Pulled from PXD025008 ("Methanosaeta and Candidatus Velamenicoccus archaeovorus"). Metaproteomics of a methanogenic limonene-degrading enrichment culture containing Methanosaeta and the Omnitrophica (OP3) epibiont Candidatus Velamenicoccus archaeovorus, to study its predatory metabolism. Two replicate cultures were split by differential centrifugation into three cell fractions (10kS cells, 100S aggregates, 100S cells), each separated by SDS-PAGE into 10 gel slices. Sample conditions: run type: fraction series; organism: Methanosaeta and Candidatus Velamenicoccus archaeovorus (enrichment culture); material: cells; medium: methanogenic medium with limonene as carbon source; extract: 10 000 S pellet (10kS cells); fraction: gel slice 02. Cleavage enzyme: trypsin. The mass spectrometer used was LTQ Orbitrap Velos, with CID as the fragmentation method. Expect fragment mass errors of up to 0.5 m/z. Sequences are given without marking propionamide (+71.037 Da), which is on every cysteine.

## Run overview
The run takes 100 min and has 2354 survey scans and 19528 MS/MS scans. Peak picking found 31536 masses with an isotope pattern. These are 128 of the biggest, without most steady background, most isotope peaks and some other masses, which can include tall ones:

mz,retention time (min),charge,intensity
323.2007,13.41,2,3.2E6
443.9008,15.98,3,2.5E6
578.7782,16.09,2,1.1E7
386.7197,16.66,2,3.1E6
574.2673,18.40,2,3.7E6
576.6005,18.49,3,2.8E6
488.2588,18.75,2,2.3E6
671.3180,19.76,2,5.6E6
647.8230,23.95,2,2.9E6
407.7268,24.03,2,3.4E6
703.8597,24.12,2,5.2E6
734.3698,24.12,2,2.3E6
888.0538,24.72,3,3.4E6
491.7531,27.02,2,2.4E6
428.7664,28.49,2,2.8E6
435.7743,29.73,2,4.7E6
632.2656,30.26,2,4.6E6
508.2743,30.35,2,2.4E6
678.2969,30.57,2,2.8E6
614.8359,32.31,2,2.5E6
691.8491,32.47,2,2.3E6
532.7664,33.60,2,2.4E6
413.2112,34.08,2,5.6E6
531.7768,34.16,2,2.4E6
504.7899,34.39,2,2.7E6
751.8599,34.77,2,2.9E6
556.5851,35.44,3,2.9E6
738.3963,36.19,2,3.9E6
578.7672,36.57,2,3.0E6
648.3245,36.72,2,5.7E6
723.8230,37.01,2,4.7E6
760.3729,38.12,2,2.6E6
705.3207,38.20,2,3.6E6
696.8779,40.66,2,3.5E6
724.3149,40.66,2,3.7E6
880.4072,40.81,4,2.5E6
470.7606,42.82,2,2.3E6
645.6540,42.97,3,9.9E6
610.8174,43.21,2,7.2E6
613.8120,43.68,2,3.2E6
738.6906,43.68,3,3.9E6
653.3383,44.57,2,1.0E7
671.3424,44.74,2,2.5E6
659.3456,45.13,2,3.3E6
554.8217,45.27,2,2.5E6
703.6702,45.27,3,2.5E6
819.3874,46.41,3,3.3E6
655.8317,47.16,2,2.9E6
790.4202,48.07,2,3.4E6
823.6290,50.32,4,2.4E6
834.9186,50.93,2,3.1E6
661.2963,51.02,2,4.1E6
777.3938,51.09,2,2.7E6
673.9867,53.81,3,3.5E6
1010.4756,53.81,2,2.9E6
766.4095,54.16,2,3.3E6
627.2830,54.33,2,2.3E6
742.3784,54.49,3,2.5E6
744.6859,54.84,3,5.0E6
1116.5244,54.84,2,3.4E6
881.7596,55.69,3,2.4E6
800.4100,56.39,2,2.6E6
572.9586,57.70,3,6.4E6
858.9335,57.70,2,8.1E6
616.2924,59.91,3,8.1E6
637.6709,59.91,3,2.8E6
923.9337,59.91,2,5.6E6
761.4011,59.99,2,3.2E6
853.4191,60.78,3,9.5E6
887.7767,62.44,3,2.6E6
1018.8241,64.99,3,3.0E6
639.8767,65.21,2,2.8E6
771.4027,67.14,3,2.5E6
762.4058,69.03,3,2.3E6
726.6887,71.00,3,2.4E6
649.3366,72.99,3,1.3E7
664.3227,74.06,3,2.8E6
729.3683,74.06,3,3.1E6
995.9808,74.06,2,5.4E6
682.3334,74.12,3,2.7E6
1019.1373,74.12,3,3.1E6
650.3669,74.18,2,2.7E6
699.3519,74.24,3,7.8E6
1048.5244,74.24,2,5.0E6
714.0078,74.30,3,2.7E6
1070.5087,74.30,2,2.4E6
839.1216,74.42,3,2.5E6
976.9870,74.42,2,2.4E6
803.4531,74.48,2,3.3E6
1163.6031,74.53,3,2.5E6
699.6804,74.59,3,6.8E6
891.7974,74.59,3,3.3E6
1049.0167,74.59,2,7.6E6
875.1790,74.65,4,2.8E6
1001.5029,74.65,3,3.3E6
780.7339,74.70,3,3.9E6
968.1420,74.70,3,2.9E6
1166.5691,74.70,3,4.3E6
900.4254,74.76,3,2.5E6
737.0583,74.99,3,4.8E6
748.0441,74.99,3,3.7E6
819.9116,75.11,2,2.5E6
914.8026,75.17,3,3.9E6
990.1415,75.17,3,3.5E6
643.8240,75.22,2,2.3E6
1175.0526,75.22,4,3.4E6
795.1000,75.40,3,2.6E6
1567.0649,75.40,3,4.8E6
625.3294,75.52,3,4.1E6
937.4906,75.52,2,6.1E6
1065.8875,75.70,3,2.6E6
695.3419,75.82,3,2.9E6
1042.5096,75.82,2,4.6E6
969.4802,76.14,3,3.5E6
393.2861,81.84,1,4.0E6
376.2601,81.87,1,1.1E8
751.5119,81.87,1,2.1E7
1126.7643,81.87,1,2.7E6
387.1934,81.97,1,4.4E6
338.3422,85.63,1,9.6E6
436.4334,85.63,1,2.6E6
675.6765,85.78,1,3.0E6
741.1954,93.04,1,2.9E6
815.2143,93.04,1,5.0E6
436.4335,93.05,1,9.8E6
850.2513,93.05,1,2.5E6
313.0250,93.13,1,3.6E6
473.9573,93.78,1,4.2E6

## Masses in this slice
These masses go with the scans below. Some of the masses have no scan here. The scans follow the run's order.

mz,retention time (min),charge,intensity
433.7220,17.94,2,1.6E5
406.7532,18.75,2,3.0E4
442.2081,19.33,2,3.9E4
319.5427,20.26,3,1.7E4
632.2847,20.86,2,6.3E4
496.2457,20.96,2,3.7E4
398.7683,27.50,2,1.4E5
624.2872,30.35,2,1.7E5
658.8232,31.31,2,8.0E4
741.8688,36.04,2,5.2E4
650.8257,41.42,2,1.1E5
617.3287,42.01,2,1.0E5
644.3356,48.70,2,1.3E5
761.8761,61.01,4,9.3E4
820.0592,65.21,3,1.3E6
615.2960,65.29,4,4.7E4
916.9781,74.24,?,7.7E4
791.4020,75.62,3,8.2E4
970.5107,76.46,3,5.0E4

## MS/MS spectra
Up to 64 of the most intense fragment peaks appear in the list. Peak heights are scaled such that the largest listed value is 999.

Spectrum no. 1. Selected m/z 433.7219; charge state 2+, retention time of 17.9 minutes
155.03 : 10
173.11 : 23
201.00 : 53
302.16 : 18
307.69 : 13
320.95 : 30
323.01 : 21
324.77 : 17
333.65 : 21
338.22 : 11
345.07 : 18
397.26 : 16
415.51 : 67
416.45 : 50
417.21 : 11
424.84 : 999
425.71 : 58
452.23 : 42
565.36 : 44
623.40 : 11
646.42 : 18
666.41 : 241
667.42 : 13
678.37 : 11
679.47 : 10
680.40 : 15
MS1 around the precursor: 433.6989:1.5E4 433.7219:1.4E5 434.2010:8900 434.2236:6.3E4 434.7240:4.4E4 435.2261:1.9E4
First choice: AETINYR, probability 0.98
Matched peaks: 173.11 a2; 201.00 b2; 333.65 y5++; 338.22 y2; 424.84 prec-H2O++; 452.23 y3; 565.36 y4; 666.41 y5; 667.42 y5 13C

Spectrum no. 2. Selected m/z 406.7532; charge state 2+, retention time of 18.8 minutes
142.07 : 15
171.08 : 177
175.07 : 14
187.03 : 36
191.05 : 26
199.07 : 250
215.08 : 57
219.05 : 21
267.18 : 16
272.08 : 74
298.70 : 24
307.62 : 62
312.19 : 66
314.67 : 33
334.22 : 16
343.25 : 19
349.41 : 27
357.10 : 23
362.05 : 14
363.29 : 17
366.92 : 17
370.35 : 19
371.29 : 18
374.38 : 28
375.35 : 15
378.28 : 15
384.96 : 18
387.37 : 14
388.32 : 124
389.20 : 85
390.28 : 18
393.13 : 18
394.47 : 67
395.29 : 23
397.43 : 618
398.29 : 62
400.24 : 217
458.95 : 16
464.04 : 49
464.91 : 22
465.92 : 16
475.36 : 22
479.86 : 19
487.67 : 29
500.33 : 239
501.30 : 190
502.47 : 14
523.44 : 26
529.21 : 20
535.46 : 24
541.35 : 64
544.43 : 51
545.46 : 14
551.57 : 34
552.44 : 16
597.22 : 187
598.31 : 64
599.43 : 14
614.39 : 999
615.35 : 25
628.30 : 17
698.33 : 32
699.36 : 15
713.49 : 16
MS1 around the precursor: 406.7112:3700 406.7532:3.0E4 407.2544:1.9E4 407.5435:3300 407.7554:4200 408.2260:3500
First choice: VVLTQPR, probability 0.99
Matched peaks: 171.08 a2; 199.07 b2; 272.08 y2; 312.19 b3; 397.43 prec-H2O++; 400.24 y3; 501.30 y4; 502.47 y4 13C; 541.35 b5; 614.39 y5; 615.35 y5 13C

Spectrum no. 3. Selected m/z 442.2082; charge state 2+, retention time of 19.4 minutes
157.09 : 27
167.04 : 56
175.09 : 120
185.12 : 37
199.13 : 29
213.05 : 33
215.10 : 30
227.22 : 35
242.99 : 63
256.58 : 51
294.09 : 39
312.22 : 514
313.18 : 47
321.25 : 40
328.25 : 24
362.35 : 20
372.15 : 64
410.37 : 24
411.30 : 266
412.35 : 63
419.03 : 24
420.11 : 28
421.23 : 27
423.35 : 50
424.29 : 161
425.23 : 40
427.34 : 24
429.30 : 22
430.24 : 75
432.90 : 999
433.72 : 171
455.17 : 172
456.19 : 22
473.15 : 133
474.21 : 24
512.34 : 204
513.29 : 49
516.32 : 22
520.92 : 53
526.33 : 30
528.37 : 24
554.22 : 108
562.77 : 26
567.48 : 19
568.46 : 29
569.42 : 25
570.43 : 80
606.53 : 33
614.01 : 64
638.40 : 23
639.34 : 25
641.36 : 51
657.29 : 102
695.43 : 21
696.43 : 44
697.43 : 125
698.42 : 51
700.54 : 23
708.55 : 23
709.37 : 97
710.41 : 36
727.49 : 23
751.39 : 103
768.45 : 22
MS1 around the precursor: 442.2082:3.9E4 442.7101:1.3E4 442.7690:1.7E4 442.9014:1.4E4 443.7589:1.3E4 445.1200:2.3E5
First choice: [-17.0265]-QMETVHR, probability 0.99
Matched peaks: 157.09 y1-H2O; 175.09 y1; 215.10 a2; 312.22 y2; 372.15 b3; 411.30 y3; 412.35 y3 13C; 432.90 prec-H2O++; 455.17 b4-H2O; 473.15 b4; 474.21 b4 13C; 512.34 y4; 513.29 y4 13C; 554.22 b5-H2O; 641.36 y5; 709.37 b6; 710.41 b6 13C

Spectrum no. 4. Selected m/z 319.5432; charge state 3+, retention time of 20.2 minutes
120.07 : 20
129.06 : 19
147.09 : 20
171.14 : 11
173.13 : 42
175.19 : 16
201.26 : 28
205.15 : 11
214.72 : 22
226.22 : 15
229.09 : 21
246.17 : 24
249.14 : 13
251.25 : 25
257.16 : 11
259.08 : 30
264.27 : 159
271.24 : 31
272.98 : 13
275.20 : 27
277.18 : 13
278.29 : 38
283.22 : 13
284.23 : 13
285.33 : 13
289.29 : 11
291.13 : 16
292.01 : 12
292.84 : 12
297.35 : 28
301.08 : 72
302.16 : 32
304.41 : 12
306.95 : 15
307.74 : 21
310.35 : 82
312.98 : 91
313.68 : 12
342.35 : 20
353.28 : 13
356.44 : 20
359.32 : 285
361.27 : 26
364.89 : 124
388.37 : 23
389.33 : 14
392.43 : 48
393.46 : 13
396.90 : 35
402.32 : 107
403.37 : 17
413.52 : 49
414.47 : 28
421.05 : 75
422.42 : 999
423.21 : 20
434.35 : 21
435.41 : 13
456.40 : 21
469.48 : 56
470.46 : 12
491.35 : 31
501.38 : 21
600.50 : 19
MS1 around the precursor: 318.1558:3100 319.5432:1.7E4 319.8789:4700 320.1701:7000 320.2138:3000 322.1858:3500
First choice: IDKVVGVVK, probability 0.85; or IDKVLIQK, probability 0.10
The evidence is split between these peptides.
Matched peaks (best match): 147.09 y1; 246.17 y2; 251.25 y5++; 278.29 b5++; 364.89 y7++; 402.32 y4; 403.37 y4 13C; 422.42 y8++; 456.40 b4; 501.38 y5

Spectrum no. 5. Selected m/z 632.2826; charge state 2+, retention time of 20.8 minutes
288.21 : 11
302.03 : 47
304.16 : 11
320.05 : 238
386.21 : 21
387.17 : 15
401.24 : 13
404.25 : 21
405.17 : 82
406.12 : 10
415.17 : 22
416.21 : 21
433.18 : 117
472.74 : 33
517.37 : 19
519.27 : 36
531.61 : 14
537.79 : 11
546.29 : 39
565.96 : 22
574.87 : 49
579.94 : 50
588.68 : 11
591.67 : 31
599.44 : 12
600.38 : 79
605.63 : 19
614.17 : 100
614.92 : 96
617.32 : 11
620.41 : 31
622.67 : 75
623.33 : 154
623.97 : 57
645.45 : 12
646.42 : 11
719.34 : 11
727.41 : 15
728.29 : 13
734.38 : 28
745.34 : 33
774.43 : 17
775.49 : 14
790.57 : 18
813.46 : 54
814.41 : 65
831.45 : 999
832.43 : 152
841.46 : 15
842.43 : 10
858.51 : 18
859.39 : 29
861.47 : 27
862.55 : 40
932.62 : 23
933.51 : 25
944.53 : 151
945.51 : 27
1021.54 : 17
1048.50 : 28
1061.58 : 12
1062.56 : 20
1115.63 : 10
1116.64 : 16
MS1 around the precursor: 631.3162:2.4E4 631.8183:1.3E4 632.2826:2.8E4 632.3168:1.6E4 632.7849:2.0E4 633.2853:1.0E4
First choice: DGM[+15.9949]LPNTNTER, probability 0.99
Matched peaks: 302.03 b3-H2O; 320.05 b3; 405.17 y3 or a4; 415.17 b4-H2O; 433.18 b4; 472.74 y8++; 519.27 y4; 546.29 y9++; 574.87 y10++; 620.41 y5; 623.33 prec-H2O++; 734.38 y6; 745.34 b7; 813.46 y7-H2O; 814.41 y7-NH3; 831.45 y7; 832.43 y7 13C; 859.39 b8; 944.53 y8; 945.51 y8 13C

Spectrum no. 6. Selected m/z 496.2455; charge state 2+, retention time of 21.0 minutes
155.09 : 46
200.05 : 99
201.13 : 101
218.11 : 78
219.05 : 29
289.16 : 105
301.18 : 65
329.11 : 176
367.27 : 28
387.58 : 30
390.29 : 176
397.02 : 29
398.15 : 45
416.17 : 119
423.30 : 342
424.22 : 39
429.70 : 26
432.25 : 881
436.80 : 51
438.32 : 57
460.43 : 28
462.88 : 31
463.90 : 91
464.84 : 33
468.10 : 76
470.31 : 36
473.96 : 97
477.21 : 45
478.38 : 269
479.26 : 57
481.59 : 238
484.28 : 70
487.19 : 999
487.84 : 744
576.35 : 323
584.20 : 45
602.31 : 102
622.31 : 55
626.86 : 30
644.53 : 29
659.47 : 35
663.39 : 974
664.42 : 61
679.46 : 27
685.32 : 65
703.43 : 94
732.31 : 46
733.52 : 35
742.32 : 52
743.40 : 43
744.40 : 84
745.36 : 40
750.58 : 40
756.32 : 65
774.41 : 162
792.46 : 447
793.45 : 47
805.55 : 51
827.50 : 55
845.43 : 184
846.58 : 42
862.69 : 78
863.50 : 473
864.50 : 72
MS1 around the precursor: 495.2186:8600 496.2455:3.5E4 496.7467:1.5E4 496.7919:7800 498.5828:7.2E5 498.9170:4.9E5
First choice: GAAESWTAAK, probability 0.99
Matched peaks: 200.05 b3; 201.13 y2-NH3; 218.11 y2; 289.16 y3; 301.18 a4; 329.11 b4; 390.29 y4; 398.15 b5-H2O; 416.17 b5; 432.25 y8++; 487.19 prec-H2O++; 576.35 y5; 584.20 b6-H2O; 602.31 b6; 663.39 y6; 664.42 y6 13C; 685.32 b7-H2O; 703.43 b7; 756.32 b8-H2O; 774.41 b8; 792.46 y7; 793.45 y7 13C; 827.50 b9-H2O; 845.43 b9; 846.58 b9 13C; 863.50 y8; 864.50 y8 13C

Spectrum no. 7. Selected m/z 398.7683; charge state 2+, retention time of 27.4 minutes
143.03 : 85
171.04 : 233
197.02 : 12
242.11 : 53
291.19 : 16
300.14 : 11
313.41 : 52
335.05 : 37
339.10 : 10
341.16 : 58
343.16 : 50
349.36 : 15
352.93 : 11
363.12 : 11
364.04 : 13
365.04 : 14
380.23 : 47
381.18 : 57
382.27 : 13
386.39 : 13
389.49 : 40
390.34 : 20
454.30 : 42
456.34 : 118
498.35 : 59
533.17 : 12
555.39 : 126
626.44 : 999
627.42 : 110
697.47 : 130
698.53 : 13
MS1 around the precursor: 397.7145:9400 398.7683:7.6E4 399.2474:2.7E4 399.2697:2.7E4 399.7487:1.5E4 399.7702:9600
First choice: VAAVLPVK, probability 0.99
Matched peaks: 143.03 a2; 171.04 b2; 242.11 b3; 341.16 b4; 343.16 y3; 454.30 b5; 456.34 y4; 555.39 y5; 626.44 y6; 627.42 y6 13C; 697.47 y7; 698.53 y7 13C

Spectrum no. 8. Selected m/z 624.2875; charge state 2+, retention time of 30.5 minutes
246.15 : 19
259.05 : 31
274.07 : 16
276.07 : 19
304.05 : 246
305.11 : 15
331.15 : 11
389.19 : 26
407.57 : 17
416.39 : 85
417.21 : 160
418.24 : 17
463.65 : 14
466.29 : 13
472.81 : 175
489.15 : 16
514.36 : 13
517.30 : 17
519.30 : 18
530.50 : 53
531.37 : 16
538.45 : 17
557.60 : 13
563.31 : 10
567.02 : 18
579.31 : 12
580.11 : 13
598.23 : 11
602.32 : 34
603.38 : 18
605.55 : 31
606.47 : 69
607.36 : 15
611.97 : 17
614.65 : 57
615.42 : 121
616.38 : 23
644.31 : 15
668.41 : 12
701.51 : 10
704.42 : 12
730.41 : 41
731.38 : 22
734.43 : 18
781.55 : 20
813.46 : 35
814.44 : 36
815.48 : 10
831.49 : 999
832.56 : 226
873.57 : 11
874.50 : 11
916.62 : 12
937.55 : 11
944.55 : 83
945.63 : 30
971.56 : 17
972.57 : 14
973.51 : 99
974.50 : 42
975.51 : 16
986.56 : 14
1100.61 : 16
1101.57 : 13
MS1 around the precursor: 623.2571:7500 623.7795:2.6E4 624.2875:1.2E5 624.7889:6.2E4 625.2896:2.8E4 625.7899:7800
Relative to scan 5, this peptide measures about 15.99 Da lighter. The peaks in common include that scan's y7 and y8++. Moved by the same mass: scan 5's b3 to 304.05, b4 to 417.21.
First choice: DGMLPNTNTER, probability 0.95
Matched peaks: 304.05 b3; 389.19 a4; 416.39 y7++; 417.21 b4; 418.24 b4 13C; 472.81 y8++; 602.32 y5-H2O; 603.38 y5-H2O 13C; 615.42 prec-H2O++; 813.46 y7-H2O; 814.44 y7-NH3; 815.48 y7-NH3 13C; 831.49 y7; 832.56 y7 13C; 944.55 y8 or b9

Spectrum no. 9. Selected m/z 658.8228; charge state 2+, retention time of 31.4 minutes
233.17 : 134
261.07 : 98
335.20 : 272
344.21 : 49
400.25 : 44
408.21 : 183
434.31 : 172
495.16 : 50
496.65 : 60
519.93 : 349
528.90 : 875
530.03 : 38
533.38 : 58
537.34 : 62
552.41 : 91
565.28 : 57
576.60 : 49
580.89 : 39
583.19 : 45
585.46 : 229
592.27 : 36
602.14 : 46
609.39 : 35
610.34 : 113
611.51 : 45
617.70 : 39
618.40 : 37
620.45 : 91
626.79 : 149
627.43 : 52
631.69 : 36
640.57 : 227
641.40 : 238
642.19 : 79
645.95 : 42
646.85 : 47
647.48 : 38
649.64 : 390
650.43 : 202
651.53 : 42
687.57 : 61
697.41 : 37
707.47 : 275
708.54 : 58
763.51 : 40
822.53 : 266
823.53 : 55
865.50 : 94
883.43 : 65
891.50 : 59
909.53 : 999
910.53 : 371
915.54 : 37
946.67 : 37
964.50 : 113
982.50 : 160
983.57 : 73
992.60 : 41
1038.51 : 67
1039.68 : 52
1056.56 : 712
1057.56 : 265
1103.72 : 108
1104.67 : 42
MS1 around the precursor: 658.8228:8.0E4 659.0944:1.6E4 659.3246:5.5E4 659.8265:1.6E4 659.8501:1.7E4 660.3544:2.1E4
First choice: FLM[+15.9949]SDSSVVSTK, probability 0.99
Matched peaks: 233.17 a2; 261.07 b2; 335.20 y3; 408.21 b3; 434.31 y4; 495.16 b4; 519.93 y10-H2O++; 528.90 y10++; 533.38 y5; 585.46 y11++; 592.27 b5-H2O; 610.34 b5; 611.51 b5 13C; 620.45 y6; 649.64 prec-H2O++; 697.41 b6; 707.47 y7; 708.54 y7 13C; 822.53 y8; 823.53 y8 13C; 865.50 b8-H2O; 883.43 b8; 891.50 y9-H2O; 909.53 y9; 910.53 y9 13C; 964.50 b9-H2O; 982.50 b9; 983.57 b9 13C; 1038.51 y10-H2O; 1039.68 y10-H2O 13C; 1056.56 y10; 1057.56 y10 13C

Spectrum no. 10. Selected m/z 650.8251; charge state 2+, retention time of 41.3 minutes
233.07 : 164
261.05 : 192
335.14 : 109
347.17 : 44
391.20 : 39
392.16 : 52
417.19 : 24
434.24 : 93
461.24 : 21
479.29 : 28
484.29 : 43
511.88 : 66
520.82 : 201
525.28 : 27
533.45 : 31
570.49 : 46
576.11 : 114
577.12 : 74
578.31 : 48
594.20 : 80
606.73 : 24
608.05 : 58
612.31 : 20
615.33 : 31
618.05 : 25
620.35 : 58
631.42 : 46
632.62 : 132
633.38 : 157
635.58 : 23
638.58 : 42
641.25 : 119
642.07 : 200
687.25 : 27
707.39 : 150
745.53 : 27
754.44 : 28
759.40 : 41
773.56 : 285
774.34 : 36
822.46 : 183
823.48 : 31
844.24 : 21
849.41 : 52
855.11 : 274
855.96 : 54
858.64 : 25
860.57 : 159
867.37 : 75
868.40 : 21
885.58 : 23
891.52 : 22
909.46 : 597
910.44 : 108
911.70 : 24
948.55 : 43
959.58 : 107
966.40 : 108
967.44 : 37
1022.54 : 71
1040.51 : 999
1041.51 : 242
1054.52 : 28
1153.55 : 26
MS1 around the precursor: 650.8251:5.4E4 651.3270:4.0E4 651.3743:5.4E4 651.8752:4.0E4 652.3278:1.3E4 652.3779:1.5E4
Relative to scan 9, this peptide measures about 16.00 Da lighter. Shared peaks include scan 9's b2, y3, y4, y5, y6, y7, y8 and y9. Moved by the same mass: that scan's b3 to 392.16, b4 to 479.29, b5 to 594.20, b8 to 867.37, b9 to 966.40.
First choice: FLMSDSSVVSTK, probability 0.99
Matched peaks: 233.07 a2; 261.05 b2; 335.14 y3; 392.16 b3; 417.19 y4-NH3; 434.24 y4; 461.24 b4-H2O; 479.29 b4; 520.82 y10++; 533.45 y5; 576.11 b5-H2O; 594.20 b5; 620.35 y6; 642.07 prec-H2O++; 707.39 y7; 822.46 y8; 823.48 y8 13C; 849.41 b8-H2O; 867.37 b8; 868.40 b8 13C; 909.46 y9; 910.44 y9 13C; 948.55 b9-H2O; 966.40 b9; 967.44 b9 13C; 1022.54 y10-H2O; 1040.51 y10; 1041.51 y10 13C; 1153.55 y11

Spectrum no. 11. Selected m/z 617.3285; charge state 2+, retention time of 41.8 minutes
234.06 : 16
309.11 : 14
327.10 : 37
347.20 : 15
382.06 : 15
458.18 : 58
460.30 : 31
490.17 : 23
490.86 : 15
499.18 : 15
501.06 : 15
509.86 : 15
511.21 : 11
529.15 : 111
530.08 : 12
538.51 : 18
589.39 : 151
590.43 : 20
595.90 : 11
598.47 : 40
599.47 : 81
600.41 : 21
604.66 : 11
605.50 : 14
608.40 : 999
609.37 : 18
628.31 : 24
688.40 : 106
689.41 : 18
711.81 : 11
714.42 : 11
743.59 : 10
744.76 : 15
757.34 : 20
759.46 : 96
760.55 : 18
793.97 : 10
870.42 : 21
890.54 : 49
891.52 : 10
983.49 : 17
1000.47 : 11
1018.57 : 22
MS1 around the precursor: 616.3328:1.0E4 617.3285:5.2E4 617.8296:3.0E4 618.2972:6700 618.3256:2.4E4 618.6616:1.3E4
First choice: QSQMAVELLSK, probability 0.99
Matched peaks: 327.10 b3-NH3; 458.18 b4-NH3; 460.30 y4; 529.15 b5-NH3; 530.08 b5-NH3 13C; 589.39 y5; 590.43 y5 13C; 608.40 prec-H2O++; 628.31 b6-NH3; 688.40 y6; 689.41 y6 13C; 759.46 y7; 760.55 y7 13C; 870.42 b8-NH3; 890.54 y8; 891.52 y8 13C; 1018.57 y9

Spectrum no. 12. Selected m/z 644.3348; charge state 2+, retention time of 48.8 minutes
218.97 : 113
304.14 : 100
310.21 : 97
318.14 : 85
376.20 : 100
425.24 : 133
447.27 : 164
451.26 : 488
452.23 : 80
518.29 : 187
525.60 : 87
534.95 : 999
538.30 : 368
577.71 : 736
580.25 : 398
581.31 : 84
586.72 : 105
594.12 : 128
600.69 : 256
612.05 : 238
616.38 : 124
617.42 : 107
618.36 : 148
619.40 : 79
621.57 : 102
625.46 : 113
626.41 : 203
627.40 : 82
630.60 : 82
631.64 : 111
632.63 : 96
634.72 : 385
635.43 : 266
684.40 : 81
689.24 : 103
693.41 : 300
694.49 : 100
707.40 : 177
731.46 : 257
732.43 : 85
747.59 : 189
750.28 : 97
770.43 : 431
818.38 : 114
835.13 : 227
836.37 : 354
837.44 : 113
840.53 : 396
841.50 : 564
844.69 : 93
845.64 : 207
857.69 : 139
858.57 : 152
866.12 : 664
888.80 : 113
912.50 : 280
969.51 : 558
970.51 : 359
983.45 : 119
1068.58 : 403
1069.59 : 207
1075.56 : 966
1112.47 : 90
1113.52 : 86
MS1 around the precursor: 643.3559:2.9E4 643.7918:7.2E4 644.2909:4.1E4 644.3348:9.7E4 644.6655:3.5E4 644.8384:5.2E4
First choice: LVYAAMTIDYK, probability 0.99
Matched peaks: 310.21 y2; 376.20 b3; 425.24 y3; 447.27 b4; 518.29 b5; 538.30 y4; 635.43 prec-H2O++; 750.28 b7; 770.43 y6; 841.50 y7; 912.50 y8; 1075.56 y9

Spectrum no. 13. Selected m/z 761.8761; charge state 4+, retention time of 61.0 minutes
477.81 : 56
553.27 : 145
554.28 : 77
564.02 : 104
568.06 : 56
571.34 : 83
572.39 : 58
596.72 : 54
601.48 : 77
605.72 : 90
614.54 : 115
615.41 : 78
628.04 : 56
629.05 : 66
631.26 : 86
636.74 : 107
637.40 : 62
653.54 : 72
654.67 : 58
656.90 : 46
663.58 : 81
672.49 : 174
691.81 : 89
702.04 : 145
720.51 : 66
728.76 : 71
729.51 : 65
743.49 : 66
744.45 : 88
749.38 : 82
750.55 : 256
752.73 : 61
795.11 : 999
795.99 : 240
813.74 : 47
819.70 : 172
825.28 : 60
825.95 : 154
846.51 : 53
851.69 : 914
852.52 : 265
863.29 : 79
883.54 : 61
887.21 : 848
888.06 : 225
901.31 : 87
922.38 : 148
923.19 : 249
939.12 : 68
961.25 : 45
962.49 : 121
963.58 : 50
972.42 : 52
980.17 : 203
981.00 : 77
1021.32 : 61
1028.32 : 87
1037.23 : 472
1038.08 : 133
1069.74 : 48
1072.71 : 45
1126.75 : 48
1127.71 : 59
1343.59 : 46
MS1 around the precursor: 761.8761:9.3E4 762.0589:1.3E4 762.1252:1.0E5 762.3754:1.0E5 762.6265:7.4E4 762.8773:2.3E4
First choice: ETLNIDNTANDAALADFQVSVDIDKSHK, probability 0.99
Matched peaks: 553.27 b5-H2O; 571.34 b5; 614.54 y5; 672.49 b13++; 691.81 y19+++; 702.04 y12++; 749.38 y21+++; 795.11 y14++; 851.69 y15++; 887.21 y16++; 901.31 b8 or y25+++; 922.38 y17++; 972.42 b9; 980.17 y18++; 1037.23 y19++; 1072.71 y20++; 1127.71 y10; 1343.59 b13

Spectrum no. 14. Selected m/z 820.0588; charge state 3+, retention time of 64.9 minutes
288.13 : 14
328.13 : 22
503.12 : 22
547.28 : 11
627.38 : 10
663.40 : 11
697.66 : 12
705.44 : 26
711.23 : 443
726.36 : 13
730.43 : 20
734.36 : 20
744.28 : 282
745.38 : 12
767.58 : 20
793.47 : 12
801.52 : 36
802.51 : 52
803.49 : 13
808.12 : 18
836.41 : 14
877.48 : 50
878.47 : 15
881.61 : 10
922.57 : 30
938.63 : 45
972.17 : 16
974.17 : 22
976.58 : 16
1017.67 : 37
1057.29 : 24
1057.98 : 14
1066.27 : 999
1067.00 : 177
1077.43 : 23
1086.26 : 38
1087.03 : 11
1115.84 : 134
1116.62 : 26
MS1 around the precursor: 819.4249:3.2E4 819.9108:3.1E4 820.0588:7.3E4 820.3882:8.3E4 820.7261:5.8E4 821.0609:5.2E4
First choice: VEVPSANIDFWNHISSDGSDIR, probability 0.99
Matched peaks: 328.13 b3; 711.23 y19+++; 744.28 y20+++; 767.58 y13++; 938.63 y16++; 974.17 y17++; 1017.67 y18++; 1066.27 y19++; 1086.26 b20++; 1115.84 y20++

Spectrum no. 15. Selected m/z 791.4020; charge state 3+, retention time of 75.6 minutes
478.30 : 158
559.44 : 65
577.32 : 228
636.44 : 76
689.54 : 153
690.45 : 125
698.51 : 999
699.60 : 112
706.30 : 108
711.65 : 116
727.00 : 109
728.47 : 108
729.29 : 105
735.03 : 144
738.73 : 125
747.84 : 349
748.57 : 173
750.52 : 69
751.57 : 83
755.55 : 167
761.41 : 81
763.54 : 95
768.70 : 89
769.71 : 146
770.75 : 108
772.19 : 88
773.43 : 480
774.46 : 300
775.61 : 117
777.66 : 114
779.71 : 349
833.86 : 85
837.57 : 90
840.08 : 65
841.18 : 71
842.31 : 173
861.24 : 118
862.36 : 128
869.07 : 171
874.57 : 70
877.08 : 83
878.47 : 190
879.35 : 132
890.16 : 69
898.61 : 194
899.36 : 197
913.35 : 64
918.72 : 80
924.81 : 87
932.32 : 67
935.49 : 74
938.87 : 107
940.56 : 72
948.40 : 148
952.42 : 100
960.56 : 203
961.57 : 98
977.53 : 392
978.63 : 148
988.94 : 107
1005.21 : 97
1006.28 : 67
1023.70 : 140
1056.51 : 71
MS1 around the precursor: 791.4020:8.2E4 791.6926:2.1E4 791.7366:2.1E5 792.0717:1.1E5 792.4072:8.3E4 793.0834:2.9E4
First choice: IDFFLNQVPFQADFLVDTSR, probability 0.99
Matched peaks: 478.30 y4; 559.44 y5-H2O; 577.32 y5; 636.44 b5; 690.45 y6; 698.51 y12++; 747.84 y13++; 750.52 b6; 768.70 b13++; 837.57 y7; 869.07 y15++; 878.47 b7; 879.35 b7 13C; 898.61 b15++; 935.49 y8-NH3; 952.42 y8; 960.56 b8-NH3; 961.57 b8-NH3 13C; 977.53 b8; 978.63 b8 13C

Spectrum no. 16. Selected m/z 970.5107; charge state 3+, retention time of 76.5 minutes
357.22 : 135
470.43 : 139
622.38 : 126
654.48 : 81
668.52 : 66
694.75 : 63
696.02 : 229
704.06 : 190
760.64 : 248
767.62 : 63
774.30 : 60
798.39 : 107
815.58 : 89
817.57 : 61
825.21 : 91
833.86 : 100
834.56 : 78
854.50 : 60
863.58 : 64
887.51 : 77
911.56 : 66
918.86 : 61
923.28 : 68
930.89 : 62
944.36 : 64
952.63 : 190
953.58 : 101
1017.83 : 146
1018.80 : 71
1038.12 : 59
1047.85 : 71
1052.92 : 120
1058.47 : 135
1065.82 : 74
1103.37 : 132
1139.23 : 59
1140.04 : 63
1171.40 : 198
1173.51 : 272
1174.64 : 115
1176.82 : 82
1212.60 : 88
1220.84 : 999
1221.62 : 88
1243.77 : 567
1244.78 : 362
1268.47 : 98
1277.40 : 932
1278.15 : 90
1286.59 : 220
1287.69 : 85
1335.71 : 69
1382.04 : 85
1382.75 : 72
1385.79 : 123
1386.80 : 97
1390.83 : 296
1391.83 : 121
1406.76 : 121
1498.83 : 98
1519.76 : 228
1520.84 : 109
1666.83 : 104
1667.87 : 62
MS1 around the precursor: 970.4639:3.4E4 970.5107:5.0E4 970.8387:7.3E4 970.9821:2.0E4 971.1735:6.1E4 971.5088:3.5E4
First choice: DNLQSFTGDPLFAIFPSDEFVVIPLK, probability 0.90
Matched peaks: 357.22 y3; 470.43 y4; 622.38 y11++; 668.52 y6; 696.02 y12++; 704.06 b13++; 760.64 b14++; 815.58 y7; 825.21 b15-H2O++; 833.86 b15++; 863.58 b8; 1052.92 y19++; 1058.47 b10-NH3; 1103.37 y20++; 1171.40 b21++; 1176.82 y21++; 1220.84 b22++; 1243.77 y11; 1244.78 y11 13C; 1268.47 b23-H2O++; 1277.40 b23++; 1335.71 b12; 1390.83 y12; 1391.83 y12 13C; 1406.76 b13; 1519.76 b14; 1520.84 b14 13C; 1666.83 b15; 1667.87 b15 13C

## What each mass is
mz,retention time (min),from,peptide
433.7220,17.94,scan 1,AETINYR
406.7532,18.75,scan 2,VVLTQPR
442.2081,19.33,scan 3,[-17.0265]-QMETVHR
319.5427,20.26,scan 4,IDKVVGVVK
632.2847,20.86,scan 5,DGM[+15.9949]LPNTNTER
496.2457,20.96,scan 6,GAAESWTAAK
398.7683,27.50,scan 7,VAAVLPVK
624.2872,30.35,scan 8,DGMLPNTNTER
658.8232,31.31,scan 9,FLM[+15.9949]SDSSVVSTK
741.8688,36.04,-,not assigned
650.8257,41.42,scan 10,FLMSDSSVVSTK
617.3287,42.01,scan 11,QSQMAVELLSK
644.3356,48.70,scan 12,LVYAAMTIDYK
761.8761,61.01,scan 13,ETLNIDNTANDAALADFQVSVDIDKSHK
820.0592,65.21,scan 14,VEVPSANIDFWNHISSDGSDIR
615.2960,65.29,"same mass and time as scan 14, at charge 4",VEVPSANIDFWNHISSDGSDIR
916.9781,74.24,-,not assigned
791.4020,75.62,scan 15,IDFFLNQVPFQADFLVDTSR
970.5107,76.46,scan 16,DNLQSFTGDPLFAIFPSDEFVVIPLK